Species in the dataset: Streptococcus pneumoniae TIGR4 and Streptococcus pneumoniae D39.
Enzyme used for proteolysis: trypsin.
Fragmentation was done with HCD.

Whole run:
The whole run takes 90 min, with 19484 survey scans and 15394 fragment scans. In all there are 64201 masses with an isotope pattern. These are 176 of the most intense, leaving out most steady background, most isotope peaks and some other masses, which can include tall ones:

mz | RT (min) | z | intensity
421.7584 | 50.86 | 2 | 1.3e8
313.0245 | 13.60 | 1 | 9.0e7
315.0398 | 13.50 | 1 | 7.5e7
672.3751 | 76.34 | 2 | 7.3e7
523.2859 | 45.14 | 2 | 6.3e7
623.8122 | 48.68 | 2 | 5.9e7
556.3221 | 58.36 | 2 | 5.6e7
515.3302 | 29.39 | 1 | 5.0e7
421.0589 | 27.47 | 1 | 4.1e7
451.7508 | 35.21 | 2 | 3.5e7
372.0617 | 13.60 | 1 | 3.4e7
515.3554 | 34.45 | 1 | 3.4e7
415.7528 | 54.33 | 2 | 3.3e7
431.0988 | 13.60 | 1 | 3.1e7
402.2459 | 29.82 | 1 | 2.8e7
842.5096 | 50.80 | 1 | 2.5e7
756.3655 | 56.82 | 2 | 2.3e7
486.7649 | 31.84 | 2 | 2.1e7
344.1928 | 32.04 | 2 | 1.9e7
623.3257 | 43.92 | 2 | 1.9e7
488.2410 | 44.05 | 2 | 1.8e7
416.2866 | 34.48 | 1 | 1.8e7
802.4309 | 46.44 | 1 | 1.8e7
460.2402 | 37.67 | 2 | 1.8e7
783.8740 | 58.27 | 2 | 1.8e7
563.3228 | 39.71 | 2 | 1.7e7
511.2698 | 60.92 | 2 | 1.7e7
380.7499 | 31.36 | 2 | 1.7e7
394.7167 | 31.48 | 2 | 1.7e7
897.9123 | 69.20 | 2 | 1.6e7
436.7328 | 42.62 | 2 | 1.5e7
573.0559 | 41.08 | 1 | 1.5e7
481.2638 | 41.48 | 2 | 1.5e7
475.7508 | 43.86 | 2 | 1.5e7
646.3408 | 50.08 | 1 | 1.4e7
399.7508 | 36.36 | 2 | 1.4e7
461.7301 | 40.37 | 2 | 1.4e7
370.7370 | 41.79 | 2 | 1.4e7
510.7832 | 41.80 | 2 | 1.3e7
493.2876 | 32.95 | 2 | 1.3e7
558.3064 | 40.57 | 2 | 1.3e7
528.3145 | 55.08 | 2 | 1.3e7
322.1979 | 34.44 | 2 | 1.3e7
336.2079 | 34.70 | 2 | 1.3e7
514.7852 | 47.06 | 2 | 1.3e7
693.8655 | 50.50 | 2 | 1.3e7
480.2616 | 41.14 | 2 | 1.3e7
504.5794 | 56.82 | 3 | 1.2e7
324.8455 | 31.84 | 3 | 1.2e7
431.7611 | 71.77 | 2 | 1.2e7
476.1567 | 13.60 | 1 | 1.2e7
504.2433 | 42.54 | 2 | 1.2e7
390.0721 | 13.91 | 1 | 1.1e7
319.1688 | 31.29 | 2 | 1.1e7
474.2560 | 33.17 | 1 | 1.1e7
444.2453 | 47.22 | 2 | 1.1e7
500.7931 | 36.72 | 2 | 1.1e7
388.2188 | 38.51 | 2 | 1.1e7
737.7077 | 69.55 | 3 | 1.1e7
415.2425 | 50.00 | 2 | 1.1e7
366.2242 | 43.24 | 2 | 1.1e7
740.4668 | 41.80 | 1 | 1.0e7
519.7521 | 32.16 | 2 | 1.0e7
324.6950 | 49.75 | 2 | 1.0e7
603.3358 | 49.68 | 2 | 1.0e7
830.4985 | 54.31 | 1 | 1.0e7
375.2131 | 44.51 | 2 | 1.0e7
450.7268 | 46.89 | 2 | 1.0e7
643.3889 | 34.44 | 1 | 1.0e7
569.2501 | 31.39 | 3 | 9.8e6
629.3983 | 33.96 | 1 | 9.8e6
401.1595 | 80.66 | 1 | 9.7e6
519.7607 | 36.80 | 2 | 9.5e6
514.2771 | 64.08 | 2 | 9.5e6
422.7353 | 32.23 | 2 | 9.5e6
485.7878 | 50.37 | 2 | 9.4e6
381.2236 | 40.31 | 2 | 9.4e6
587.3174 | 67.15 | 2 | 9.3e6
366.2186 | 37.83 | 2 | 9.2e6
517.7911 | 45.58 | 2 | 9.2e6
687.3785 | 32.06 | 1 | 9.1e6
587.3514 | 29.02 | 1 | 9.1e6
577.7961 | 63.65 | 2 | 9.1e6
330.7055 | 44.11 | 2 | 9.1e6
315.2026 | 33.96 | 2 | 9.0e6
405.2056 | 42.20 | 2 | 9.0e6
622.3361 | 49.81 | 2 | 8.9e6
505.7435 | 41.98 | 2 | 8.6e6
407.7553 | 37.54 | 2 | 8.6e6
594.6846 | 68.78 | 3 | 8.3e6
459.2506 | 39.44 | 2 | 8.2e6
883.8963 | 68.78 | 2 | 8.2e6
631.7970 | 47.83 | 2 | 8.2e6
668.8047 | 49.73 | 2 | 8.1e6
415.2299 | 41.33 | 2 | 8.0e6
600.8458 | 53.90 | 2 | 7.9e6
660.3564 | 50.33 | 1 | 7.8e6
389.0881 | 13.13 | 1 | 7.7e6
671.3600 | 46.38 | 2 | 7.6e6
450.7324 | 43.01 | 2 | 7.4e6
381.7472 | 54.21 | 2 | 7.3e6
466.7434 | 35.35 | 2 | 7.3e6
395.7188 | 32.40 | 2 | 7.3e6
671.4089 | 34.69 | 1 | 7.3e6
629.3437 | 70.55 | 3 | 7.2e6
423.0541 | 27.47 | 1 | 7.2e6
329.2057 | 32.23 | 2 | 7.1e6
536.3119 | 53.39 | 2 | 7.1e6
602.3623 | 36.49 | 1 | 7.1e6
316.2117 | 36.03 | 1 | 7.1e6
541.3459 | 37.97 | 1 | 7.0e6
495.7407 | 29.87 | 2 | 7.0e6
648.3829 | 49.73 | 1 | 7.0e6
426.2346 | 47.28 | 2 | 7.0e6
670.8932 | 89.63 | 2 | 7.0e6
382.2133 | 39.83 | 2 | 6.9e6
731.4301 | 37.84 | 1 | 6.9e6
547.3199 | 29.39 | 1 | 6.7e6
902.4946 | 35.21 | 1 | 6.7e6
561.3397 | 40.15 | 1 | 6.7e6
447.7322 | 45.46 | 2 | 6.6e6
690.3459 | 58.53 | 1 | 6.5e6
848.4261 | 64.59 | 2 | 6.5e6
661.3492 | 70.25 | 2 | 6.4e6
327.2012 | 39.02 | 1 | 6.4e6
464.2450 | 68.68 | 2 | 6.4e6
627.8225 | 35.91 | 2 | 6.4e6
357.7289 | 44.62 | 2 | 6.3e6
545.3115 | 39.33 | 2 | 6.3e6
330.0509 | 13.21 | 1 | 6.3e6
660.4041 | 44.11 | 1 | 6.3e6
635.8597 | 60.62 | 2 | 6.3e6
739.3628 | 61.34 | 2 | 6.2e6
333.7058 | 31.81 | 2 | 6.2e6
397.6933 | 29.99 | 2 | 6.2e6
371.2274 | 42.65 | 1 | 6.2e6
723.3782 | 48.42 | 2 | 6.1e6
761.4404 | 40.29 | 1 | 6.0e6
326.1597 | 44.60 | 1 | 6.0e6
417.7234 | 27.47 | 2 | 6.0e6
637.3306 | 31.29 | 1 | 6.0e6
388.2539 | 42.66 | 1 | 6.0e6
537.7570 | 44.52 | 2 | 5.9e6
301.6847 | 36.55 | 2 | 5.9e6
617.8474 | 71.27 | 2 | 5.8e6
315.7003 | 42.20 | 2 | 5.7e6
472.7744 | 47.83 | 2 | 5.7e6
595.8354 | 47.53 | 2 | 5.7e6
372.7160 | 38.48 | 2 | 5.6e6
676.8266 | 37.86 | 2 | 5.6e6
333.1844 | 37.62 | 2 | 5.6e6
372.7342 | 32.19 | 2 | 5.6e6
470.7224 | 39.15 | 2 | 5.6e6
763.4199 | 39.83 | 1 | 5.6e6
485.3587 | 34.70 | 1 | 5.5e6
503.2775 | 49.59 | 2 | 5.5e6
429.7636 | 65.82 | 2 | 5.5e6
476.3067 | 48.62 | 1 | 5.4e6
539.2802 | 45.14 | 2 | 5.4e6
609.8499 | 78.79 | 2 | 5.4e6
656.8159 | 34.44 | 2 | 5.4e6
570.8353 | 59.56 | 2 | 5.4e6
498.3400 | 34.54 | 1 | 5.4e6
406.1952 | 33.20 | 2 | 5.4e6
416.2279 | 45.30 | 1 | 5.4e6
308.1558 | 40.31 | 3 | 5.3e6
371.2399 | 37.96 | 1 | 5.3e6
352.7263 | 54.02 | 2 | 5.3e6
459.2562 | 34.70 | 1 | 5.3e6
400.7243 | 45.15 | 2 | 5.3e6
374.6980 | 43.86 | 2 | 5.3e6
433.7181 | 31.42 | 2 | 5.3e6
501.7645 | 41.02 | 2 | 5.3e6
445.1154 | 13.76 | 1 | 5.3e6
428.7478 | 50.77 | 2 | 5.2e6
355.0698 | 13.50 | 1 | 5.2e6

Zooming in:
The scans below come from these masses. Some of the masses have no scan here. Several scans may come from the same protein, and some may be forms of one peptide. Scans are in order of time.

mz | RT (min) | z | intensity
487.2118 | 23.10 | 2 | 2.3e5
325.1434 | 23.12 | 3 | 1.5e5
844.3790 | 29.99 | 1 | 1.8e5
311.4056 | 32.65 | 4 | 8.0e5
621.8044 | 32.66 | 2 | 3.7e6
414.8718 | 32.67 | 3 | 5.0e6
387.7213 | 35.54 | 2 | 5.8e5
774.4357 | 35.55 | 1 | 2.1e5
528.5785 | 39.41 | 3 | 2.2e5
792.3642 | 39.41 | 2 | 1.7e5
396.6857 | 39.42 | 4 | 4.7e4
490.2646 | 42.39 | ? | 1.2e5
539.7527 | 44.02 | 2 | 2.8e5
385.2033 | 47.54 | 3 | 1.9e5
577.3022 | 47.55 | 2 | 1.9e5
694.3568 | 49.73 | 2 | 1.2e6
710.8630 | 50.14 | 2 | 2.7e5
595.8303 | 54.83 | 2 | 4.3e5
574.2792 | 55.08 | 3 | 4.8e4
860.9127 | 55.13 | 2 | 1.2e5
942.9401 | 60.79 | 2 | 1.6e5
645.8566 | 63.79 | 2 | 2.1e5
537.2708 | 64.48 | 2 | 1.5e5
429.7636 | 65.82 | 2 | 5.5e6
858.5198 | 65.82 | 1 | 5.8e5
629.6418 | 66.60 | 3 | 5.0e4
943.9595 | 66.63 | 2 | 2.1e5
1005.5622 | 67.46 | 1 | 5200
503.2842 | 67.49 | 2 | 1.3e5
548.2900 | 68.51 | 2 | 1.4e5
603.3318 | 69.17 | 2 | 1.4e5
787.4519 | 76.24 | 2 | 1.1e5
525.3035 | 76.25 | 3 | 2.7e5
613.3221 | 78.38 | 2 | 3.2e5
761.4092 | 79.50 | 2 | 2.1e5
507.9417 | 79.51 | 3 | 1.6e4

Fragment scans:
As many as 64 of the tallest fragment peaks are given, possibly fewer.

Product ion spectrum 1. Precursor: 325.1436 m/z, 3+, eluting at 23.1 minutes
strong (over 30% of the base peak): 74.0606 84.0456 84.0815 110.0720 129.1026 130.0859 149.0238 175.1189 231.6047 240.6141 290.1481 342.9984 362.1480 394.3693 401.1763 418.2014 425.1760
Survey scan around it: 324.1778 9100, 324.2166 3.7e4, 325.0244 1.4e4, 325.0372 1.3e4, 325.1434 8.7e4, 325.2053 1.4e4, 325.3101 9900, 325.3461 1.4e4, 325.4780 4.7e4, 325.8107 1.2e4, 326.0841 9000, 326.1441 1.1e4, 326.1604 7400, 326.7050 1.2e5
Fragment matches: y1+ +R (175.12); y2+ +D (290.15); y3+ +Q (418.20); b4+ (425.18); y3-NH3+ (401.18); T immonium (74.06); E-H2O immonium (84.05); H immonium (110.07)
Top candidate: GEHTMQDR
Estimated confidence: near certain, 99%
From: Small ribosomal subunit protein uS7 (rpsG, Q04MH8)

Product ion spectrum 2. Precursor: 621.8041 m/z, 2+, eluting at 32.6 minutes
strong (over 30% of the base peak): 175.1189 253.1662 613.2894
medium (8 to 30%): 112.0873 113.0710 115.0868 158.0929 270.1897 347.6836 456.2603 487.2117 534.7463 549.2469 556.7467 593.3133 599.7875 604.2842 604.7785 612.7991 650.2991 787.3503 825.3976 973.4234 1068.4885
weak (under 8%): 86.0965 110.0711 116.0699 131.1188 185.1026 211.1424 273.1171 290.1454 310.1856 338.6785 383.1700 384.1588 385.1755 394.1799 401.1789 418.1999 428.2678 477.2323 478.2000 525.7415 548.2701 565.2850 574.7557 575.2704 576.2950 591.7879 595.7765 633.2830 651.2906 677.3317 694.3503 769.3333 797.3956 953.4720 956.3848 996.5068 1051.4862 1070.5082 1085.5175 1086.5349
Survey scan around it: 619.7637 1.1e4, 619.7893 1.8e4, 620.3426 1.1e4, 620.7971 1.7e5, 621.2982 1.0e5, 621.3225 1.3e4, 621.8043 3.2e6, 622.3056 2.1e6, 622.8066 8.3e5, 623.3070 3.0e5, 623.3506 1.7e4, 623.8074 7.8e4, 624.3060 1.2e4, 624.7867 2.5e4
Against scan 1, this peptide measures about 269.18 Da heavier. Recurring here: scan 1's y1+, y2+ and y3+. Moved by the same mass: that scan's b4+ to 694.35 (b6+ here).
Fragment matches: y1+ +R (175.12); y2+ +D (290.15); y3+ +Q (418.20); y4+ +M (549.25); y5+ +T (650.30); y6+ +H (787.35); y6++ (394.18); y8+ +GE (973.42); y8++ (487.21); b2+ +LR (270.19); b4+ +GE (456.26); b5+ +H (593.31); b6+ +T (694.35); b6++ (347.68); b7+ +M (825.40); b8+ +Q (953.47); b8++ (477.23); b9+ +D (1068.49); b9++ (534.75); y1-NH3+ (158.09); y2-NH3+ (273.12); y3-NH3+ (401.18); y6-H2O+ (769.33); y6-H2O++ (385.18); y8-NH3+ (956.38); y8-H2O++ (478.20); y9-NH3++ (556.75); b2-NH3+ (253.17); b3-NH3+ (310.19); b5-NH3+ (576.30); b6-NH3+ (677.33); b6-H2O++ (338.68); b9-H2O++ (525.74); p-H2O++ (612.80); p-NH3++ (613.29); L/I immonium (86.10); H immonium (110.07); R-NH3 immonium (112.09)
Top candidate: LRGEHTMQDR
Estimated confidence: near certain, 99%
From: Small ribosomal subunit protein uS7 (rpsG, Q04MH8)

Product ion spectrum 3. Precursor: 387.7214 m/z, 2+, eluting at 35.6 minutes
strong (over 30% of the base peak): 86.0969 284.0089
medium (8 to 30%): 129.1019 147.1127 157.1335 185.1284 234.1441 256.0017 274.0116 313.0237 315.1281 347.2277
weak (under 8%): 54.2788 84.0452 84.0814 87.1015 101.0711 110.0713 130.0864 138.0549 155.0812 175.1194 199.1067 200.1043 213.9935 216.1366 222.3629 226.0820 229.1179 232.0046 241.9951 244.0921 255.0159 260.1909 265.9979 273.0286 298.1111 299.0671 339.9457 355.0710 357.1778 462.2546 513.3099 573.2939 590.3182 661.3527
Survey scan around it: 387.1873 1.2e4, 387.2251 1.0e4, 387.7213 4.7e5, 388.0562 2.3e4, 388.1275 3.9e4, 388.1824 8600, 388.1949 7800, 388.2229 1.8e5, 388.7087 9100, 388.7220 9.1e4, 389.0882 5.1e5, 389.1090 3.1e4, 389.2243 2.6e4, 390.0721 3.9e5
Fragment matches: y1+ +K (147.11); y2+ +S (234.14); y3+ +L (347.23); y4+ +D (462.25); y5+ +Q (590.32); y6+ +A (661.35); b2+ +LA (185.13); y1-H2O+ (129.10); y1-NH3+ (130.09); y2-H2O+ (216.14); y5-NH3+ (573.29); a2+ (157.13); internal AQD (315.13); internal QDL (357.18); Q-NH3 immonium (84.05); K-NH3 immonium (84.08); L/I immonium (86.10); Q immonium (101.07); L/I immonium M+1 (87.10)
Top candidate: LAQDLSK
Estimated confidence: near certain, 99%
From: a variant or close relative of Nucleotide-binding protein SPD_1396 (SPD_1396, Q04JI2)

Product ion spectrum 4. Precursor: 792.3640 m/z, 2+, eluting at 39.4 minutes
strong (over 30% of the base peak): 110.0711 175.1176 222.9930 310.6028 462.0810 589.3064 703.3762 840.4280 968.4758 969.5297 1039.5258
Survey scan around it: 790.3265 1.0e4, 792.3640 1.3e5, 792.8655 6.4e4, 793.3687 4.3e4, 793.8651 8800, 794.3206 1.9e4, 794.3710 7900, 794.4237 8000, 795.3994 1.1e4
Fragment matches: y1+ +R (175.12); y6+ (703.38); y7+ +H (840.43); y8+ +Q (968.48); y9+ +A (1039.53); H immonium (110.07)
Top candidate: EDYHAQHGLTQER
Estimated confidence: very likely, 90%
From: Aspartate carbamoyltransferase catalytic subunit (pyrB, Q04K46)

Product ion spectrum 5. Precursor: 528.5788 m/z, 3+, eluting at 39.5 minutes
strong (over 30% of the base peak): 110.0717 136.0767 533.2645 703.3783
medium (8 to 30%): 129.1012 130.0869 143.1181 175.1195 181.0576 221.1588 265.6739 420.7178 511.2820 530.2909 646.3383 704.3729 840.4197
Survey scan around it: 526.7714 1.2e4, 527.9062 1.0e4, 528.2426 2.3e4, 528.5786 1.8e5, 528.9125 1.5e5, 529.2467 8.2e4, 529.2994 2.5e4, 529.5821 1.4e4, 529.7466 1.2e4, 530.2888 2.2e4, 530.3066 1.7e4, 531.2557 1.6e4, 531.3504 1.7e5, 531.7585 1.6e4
Same neutral mass as scan 4, in a different charge state and at about the same time. Recurring here: that scan's y1+, y6+ and y7+.
Fragment matches: y1+ +R (175.12); y4+ +TQE (533.26); y6+ +GL (703.38); y7+ +H (840.42); y7++ (420.72); H immonium (110.07); Y immonium (136.08)
Top candidate: EDYHAQHGLTQER
Estimated confidence: very likely, 90%
From: Aspartate carbamoyltransferase catalytic subunit (pyrB, Q04K46)

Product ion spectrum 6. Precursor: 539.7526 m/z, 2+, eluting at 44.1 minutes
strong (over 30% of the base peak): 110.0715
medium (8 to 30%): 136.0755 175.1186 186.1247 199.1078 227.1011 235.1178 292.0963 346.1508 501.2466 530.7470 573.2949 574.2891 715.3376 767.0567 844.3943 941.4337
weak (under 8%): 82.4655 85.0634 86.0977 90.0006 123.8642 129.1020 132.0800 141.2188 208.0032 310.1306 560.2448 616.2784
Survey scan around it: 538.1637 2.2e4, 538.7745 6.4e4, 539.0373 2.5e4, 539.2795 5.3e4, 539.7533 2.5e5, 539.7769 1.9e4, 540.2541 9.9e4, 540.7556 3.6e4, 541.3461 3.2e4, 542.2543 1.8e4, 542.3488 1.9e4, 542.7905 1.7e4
Fragment matches: y1+ +R (175.12); y3+ +YY (501.25); y4+ +D (616.28); y5+ +V (715.34); y6+ +E (844.39); y7+ +P (941.43); b2+ +HP (235.12); b3-H2O+ (346.15); b5-H2O+ (560.24); p-H2O++ (530.75); internal PE-CO (199.11); internal PE (227.10); H immonium (110.07); Y immonium (136.08)
Top candidate: HPEVDYYR
Estimated confidence: near certain, 99%
From: Aspartate carbamoyltransferase catalytic subunit (pyrB, Q04K46)

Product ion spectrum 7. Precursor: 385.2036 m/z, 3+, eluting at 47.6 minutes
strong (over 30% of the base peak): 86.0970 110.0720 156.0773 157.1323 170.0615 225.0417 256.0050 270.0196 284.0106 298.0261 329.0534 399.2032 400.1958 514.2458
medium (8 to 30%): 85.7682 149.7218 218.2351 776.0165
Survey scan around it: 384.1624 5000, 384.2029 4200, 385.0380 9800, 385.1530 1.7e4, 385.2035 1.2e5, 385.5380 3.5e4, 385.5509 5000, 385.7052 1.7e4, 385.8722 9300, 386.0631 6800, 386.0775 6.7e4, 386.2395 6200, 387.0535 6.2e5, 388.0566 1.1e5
Fragment matches: y3+ +HSR (399.20); y4+ +D (514.25); y7++ +GDL (400.20); L/I immonium (86.10); H immonium (110.07)
Top candidate: VAIAGDLDHSR
Estimated confidence: very likely, 90%
From: Aspartate carbamoyltransferase catalytic subunit (pyrB, Q04K46)

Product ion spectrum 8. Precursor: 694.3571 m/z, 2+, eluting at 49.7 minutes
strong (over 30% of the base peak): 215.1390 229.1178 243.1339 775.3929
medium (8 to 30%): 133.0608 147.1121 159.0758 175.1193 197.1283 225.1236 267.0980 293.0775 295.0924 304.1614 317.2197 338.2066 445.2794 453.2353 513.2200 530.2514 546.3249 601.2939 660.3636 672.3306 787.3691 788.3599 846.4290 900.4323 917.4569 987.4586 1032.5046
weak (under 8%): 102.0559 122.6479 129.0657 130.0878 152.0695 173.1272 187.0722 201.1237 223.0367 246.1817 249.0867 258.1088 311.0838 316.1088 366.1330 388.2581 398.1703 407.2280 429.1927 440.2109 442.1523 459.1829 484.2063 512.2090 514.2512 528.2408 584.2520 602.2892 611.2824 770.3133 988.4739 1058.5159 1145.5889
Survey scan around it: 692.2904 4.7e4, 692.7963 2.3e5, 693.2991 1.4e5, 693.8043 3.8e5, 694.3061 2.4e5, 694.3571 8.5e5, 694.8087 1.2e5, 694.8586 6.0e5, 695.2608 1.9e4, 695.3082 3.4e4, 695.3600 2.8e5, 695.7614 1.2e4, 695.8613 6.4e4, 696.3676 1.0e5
Fragment matches: y1+ +K (147.11); y2+ +V (246.18); y3+ +A (317.22); y4+ +A (388.26); y5+ +G (445.28); y6+ +T (546.32); y7+ +N (660.36); y8+ +N[Deamidated] (775.39); y9+ +A (846.43); y10+ +A (917.46); y11+ +D (1032.50); y12+ +L (1145.59); b2+ +EI (243.13); y1-NH3+ (130.09); y10-NH3+ (900.43); b2-H2O+ (225.12); b3-H2O+ (338.21); b4-H2O+ (453.24); a1+ (102.06); a2+ (215.14); internal GA (129.07); internal TG (159.08); internal DA (187.07); internal LD-CO (201.12); internal LD (229.12); internal DAA (258.11)
Top candidate: EILDAAN[Deamidated]NTGAAVK
Estimated confidence: very likely, 90%
Alternative assignments: EILDAANN[Deamidated]TGAAVK (long shot, 5%)
Positional isomers that this scan does not fully resolve.
From: Small ribosomal subunit protein uS7 (rpsG, Q04MH8)

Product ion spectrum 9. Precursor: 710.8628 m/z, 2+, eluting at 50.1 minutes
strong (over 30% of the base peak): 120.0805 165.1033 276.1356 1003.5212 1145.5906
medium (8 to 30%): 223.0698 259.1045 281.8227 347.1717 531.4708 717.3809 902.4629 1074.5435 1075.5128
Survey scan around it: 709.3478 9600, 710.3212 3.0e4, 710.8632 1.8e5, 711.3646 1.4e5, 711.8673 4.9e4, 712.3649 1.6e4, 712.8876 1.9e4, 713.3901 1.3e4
Fragment matches: y6+ (717.38); y8+ +GQ (902.46); y9+ +T (1003.52); y10+ +A (1074.54); y11+ +A (1145.59); b2+ +FQ (276.14); b3+ +A (347.17); b2-NH3+ (259.10); F immonium (120.08)
Top candidate: FQAATGQLEQTAR
Estimated confidence: very likely, 90%
From: Large ribosomal subunit protein uL29 (rpmC, Q04MM8)

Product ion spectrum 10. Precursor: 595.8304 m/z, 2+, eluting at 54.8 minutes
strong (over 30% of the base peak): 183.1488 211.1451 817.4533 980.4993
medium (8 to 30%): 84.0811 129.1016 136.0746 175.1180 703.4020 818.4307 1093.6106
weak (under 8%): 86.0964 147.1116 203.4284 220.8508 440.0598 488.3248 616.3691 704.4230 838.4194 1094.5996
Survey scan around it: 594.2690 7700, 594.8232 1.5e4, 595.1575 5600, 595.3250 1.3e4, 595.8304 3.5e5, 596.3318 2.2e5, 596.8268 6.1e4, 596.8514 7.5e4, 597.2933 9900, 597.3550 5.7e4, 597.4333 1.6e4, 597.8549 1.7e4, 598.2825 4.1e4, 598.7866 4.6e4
Fragment matches: y1+ +R (175.12); y4+ +LVT (488.32); y5+ +Q (616.37); y6+ +S (703.40); y7+ +N (817.45); y8+ +Y (980.50); y9+ +L (1093.61); b2+ +PL (211.15); a2+ (183.15); L/I immonium (86.10); Y immonium (136.07)
Top candidate: PLYNSQLVTR
Estimated confidence: near certain, 99%
From: Small ribosomal subunit protein uS7 (rpsG, Q04MH8)

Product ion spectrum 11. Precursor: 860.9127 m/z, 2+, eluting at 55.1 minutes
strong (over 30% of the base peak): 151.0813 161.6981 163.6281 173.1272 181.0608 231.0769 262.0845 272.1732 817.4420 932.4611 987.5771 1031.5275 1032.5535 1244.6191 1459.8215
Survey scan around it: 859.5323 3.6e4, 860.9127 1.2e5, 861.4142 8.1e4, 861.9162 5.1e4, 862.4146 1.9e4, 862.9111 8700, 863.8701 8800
Fragment matches: y2+ +PR (272.17); y7+ (817.44); y8+ +D (932.46); y9+ +V (1031.53); b2+ +NM[Oxidation] (262.08)
Top candidate: NM[Oxidation]SQNVVDTTELTPR
Estimated confidence: very likely, 90%
From: Nucleotide-binding protein SPD_1396 (SPD_1396, Q04JI2) (or a close relative)

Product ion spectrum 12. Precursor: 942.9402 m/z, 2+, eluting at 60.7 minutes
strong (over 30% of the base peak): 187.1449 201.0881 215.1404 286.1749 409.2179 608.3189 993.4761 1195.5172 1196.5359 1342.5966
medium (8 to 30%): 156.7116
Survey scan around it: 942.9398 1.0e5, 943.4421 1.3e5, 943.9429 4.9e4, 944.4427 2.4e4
Fragment matches: y3+ +SFR (409.22); y5+ +AQ (608.32); y8+ +QEQ (993.48); y10+ +SD (1195.52); y11+ +F (1342.60); b2+ +TL (215.14); b3+ +A (286.17); a2+ (187.14); internal AE (201.09)
Top candidate: TLAEQFSDQEQAQSFR
Estimated confidence: toss-up, 45%
Alternative assignments: TIAEQFSDQEQAQSFR (toss-up, 45%)
Leucine and isoleucine cannot be told apart here.
From: Nucleotide-binding protein SPD_1396 (SPD_1396, Q04JI2) (or a close relative)

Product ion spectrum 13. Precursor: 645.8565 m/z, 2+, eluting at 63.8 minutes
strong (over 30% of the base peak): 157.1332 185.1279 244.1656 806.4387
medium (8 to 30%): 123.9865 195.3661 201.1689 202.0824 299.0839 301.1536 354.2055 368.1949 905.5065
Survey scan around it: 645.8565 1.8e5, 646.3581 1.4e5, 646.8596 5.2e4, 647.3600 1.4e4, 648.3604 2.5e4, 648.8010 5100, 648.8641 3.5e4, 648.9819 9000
Fragment matches: y2+ +PK (244.17); y7+ (806.44); y8+ +V (905.51); b2+ +AL (185.13); b4-H2O+ (368.19); a2+ (157.13); internal NS (202.08)
Top candidate: ALNSVSLSFQPK
Estimated confidence: very likely, 90%
From: Phosphate import ATP-binding protein PstB 1 (pstB1, P63373)

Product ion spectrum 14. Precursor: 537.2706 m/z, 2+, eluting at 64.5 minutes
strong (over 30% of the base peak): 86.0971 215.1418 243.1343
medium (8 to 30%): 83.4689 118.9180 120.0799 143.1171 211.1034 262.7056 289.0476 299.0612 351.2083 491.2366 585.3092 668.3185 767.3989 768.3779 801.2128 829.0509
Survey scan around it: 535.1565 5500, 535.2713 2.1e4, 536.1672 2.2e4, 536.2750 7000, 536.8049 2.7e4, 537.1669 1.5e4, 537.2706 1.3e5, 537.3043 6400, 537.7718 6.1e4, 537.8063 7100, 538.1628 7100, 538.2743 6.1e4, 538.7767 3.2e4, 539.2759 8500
Fragment matches: y3+ +GFK (351.21); y5+ +SF (585.31); b2+ +IE (243.13); a2+ (215.14); L/I immonium (86.10); F immonium (120.08)
Top candidate: IEVM[Oxidation]SFGFK
Estimated confidence: very likely, 90%
From: Nucleotide-binding protein SPD_1396 (SPD_1396, Q04JI2) (or a close relative)

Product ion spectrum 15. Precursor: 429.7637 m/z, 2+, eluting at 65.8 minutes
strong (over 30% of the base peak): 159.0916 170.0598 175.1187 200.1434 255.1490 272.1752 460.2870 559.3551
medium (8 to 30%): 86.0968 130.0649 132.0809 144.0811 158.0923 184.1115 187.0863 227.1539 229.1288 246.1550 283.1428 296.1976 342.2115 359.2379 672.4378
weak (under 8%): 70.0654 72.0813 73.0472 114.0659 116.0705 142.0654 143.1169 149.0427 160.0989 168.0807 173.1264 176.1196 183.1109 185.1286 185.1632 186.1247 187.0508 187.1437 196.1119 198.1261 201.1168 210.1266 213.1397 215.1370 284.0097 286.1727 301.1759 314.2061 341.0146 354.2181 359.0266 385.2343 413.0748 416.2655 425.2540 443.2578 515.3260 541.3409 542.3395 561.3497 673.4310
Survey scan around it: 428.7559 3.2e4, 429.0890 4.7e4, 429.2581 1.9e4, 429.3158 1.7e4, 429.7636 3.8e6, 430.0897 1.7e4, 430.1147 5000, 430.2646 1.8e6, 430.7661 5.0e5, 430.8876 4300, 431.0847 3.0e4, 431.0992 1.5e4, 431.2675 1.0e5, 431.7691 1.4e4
Fragment matches: y1+ +R (175.12); y2+ +A (246.16); y3+ +I (359.24); y4+ +T (460.29); y5+ +V (559.36); y6+ +L (672.44); y1-NH3+ (158.09); y2-NH3+ (229.13); y3-NH3+ (342.21); y4-NH3+ (443.26); y5-H2O+ (541.34); a2+ (272.18); internal IA (185.13); internal TI-CO (187.14); internal TI (215.14); internal TIA (286.17); internal LVT-H2O (296.20); internal LVT (314.21); V immonium (72.08); L/I immonium (86.10); W immonium (159.09); y1+ M+1 (176.12)
Top candidate: WLVTIAR
Estimated confidence: near certain, 99%
From: Small ribosomal subunit protein uS7 (rpsG, Q04MH8)

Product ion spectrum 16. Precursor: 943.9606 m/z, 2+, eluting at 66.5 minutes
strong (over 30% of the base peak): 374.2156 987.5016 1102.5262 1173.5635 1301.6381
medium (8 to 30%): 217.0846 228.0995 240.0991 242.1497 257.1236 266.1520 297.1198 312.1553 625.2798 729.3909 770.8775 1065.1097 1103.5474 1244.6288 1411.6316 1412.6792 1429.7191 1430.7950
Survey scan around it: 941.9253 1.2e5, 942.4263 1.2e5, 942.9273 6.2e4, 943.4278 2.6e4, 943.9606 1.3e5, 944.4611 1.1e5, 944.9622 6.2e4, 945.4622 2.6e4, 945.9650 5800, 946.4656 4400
Fragment matches: y4+ (374.22); y9+ (987.50); y10+ +D (1102.53); y11+ +A (1173.56); y12+ +A (1244.63); y13+ +G (1301.64); y14+ +Q (1429.72); b2+ +ES (217.08); y14-NH3+ (1412.68); y15-NH3++ (770.88); b3-H2O+ (312.16); internal IQ (242.15); internal QQ (257.12)
Top candidate: ESIQQGAADEEELIAGAR
Estimated confidence: very likely, 90%
From: 4-hydroxy-tetrahydrodipicolinate reductase (dapB, Q04JJ1)

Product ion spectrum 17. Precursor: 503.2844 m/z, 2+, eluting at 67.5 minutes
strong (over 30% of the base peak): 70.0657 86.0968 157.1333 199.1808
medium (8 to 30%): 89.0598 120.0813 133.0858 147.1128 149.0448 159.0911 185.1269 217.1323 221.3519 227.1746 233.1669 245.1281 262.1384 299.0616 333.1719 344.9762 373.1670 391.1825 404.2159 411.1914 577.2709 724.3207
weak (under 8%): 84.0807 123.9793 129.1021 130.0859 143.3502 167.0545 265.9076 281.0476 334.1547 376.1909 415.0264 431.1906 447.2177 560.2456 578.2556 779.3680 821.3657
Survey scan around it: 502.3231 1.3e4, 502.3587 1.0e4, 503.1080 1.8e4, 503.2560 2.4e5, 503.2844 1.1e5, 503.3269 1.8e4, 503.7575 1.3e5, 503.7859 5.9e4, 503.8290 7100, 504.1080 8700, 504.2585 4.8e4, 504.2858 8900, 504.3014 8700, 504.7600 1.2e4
Fragment matches: y1+ +K (147.11); y2+ +D (262.14); y3+ +A (333.17); y4+ +A (404.22); b2+ +IL (227.17); y1-H2O+ (129.10); y1-NH3+ (130.09); a2+ (199.18); K-NH3 immonium (84.08); L/I immonium (86.10); F immonium (120.08)
Top candidate: ILFLDAADK
Estimated confidence: near certain, 98%
From: Nucleotide-binding protein SPD_1396 (SPD_1396, Q04JI2) (or a close relative)

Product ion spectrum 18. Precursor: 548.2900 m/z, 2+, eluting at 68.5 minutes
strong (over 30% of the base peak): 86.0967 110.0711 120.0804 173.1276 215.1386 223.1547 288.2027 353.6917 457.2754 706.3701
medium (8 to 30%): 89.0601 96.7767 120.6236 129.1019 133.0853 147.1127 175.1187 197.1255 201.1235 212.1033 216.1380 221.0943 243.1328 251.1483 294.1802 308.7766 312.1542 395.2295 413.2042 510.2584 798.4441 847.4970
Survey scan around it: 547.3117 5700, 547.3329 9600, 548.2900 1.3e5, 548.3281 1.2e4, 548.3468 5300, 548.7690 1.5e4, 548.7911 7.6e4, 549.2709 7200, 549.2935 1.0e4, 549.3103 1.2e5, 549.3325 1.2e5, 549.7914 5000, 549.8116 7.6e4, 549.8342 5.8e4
Fragment matches: y1+ +K (147.11); y2+ +F (294.18); y3+ +T (395.23); y4+ +D (510.26); y6+ +PV (706.37); y6++ (353.69); b2+ +EI (243.13); y1-H2O+ (129.10); a2+ (215.14); internal PVD (312.15); internal PVDT (413.20); L/I immonium (86.10); F immonium (120.08)
Top candidate: EIFPVDTFK
Estimated confidence: near certain, 99%
From: Phosphotransferase LicD2 (licD2, A0A0H2ZMN9)

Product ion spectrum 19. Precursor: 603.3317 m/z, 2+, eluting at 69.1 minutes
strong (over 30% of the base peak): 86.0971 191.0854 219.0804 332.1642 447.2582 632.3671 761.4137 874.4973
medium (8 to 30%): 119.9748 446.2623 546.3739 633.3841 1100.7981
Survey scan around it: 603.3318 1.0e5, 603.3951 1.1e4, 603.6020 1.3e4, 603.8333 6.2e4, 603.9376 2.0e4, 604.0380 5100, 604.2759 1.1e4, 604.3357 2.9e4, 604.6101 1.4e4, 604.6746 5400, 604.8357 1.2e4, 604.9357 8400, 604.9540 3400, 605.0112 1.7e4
Fragment matches: y6+ (632.37); y7+ +E (761.41); y8+ +L (874.50); b2+ +M[Oxidation]A (219.08); b3+ +I (332.16); a2+ (191.09); L/I immonium (86.10)
Top candidate: M[Oxidation]AILESVLASR
Estimated confidence: very likely, 90%
From: Aspartate carbamoyltransferase catalytic subunit (pyrB, Q04K46)

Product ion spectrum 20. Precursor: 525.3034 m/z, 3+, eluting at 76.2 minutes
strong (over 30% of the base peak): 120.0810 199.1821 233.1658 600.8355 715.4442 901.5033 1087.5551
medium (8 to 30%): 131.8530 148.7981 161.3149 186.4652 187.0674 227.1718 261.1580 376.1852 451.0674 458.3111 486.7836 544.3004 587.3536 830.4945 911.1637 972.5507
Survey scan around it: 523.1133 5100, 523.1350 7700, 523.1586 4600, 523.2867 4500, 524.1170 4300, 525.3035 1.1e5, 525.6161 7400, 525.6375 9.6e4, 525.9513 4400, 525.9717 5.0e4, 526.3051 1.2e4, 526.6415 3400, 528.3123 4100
Compared with scan 17, the neutral mass is about 568.33 Da heavier. Shared peaks include scan 17's b2+. Shifted by that mass: that scan's y1+ to 715.44 (y6+ here), y3+ to 901.50 (y8+ here), y4+ to 972.55 (y9+ here).
Fragment matches: y4+ (458.31); y5+ +E (587.35); y6+ +K (715.44); y8+ +AD (901.50); y9+ +A (972.55); y9++ (486.78); y10+ +D (1087.56); y10++ (544.30); y11++ +L (600.84); b2+ +IL (227.17); a2+ (199.18); internal FLD (376.19); F immonium (120.08)
Top candidate: ILFLDAADKELVAR
Estimated confidence: near certain, 99%
From: Nucleotide-binding protein SPD_1396 (SPD_1396, Q04JI2) (or a close relative)

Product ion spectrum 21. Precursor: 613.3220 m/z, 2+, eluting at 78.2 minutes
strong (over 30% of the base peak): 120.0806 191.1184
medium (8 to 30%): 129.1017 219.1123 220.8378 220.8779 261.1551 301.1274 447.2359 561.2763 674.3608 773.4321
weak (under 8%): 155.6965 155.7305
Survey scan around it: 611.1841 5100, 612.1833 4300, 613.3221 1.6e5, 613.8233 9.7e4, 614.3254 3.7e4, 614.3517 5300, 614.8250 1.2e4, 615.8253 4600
Fragment matches: y2+ +NK (261.16); y3+ +W (447.24); y4+ +N (561.28); y5+ +I (674.36); y6+ +V (773.43); b2+ +AF (219.11); y1-H2O+ (129.10); a2+ (191.12); internal NW (301.13); F immonium (120.08)
Top candidate: AFFSVINWNK
Estimated confidence: near certain, 99%
From: Superoxide dismutase [Mn] (sodA, P0A4J6)

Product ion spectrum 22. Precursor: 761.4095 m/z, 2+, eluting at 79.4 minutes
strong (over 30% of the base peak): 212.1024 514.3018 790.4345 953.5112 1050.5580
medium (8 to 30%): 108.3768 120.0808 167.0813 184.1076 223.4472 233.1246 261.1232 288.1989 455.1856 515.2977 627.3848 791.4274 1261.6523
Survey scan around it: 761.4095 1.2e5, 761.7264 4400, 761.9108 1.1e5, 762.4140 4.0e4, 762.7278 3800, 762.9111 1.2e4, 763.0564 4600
Fragment matches: y2+ +LR (288.20); y4+ +PE (514.30); y5+ +L (627.38); y6+ +Y (790.43); y7+ +Y (953.51); y8+ +P (1050.56); y10+ +PN (1261.65); internal PN-CO (184.11); internal PN (212.10); internal PY (261.12); F immonium (120.08)
Top candidate: FLPNPYYLPELR
Estimated confidence: near certain, 99%
From: Nucleotide-binding protein SPD_1396 (SPD_1396, Q04JI2) (or a close relative)

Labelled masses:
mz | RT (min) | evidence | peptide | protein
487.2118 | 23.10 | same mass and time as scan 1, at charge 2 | GEHTMQDR | rpsG
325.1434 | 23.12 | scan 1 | GEHTMQDR | rpsG
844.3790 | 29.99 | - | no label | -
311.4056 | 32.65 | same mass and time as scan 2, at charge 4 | LRGEHTMQDR | rpsG
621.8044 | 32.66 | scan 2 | LRGEHTMQDR | rpsG
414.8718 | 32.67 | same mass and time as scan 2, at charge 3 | LRGEHTMQDR | rpsG
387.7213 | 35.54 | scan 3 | LAQDLSK | a variant or close relative of SPD_1396
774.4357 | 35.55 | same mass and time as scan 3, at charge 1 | LAQDLSK | a variant or close relative of SPD_1396
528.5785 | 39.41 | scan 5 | EDYHAQHGLTQER | pyrB
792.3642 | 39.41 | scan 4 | EDYHAQHGLTQER | pyrB
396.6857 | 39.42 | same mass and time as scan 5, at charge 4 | EDYHAQHGLTQER | pyrB
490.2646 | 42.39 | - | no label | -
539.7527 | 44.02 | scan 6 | HPEVDYYR | pyrB
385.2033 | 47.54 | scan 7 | VAIAGDLDHSR | pyrB
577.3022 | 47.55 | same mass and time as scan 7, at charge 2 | VAIAGDLDHSR | pyrB
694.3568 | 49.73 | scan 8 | EILDAAN[Deamidated]NTGAAVK (site uncertain) | rpsG
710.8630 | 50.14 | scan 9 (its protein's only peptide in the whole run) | FQAATGQLEQTAR | rpmC (rests on one peptide)
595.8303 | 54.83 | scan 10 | PLYNSQLVTR | rpsG
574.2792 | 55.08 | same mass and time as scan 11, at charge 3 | NM[Oxidation]SQNVVDTTELTPR | SPD_1396 (or a close relative)
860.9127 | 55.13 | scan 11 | NM[Oxidation]SQNVVDTTELTPR | SPD_1396 (or a close relative)
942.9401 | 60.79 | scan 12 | TLAEQFSDQEQAQSFR (I or L uncertain) | SPD_1396 (or a close relative)
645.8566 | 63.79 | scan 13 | ALNSVSLSFQPK | pstB1
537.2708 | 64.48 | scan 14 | IEVM[Oxidation]SFGFK | SPD_1396 (or a close relative)
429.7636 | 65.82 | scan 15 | WLVTIAR | rpsG
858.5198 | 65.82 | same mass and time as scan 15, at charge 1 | WLVTIAR | rpsG
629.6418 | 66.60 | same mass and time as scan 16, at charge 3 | ESIQQGAADEEELIAGAR | dapB
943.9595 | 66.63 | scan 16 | ESIQQGAADEEELIAGAR | dapB
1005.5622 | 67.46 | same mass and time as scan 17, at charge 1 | ILFLDAADK | SPD_1396 (or a close relative)
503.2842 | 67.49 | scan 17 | ILFLDAADK | SPD_1396 (or a close relative)
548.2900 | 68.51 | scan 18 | EIFPVDTFK | licD2
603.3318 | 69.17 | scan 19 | M[Oxidation]AILESVLASR | pyrB
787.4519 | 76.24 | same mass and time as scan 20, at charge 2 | ILFLDAADKELVAR | SPD_1396 (or a close relative)
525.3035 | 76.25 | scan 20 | ILFLDAADKELVAR | SPD_1396 (or a close relative)
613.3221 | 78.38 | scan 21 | AFFSVINWNK | sodA
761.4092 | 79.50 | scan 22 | FLPNPYYLPELR | SPD_1396 (or a close relative)
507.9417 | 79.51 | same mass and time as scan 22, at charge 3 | FLPNPYYLPELR | SPD_1396 (or a close relative)

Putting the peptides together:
- Scans 1, 2, 8, 10 and 15: 5 peptides of Small ribosomal subunit protein uS7 (rpsG, Q04MH8). These scans cover residues 16-25, 103-119 and 123-136 of its 156 residues.
- Scans 3, 11, 12, 14, 17, 20 and 22: 7 peptides of Nucleotide-binding protein SPD_1396 (SPD_1396, Q04JI2) or of its close relatives.
- Scans 4, 5, 6, 7 and 19: 4 peptides of Aspartate carbamoyltransferase catalytic subunit (pyrB, Q04K46). These scans cover residues 107-114, 159-169, 236-248 and 294-304 of its 307 residues.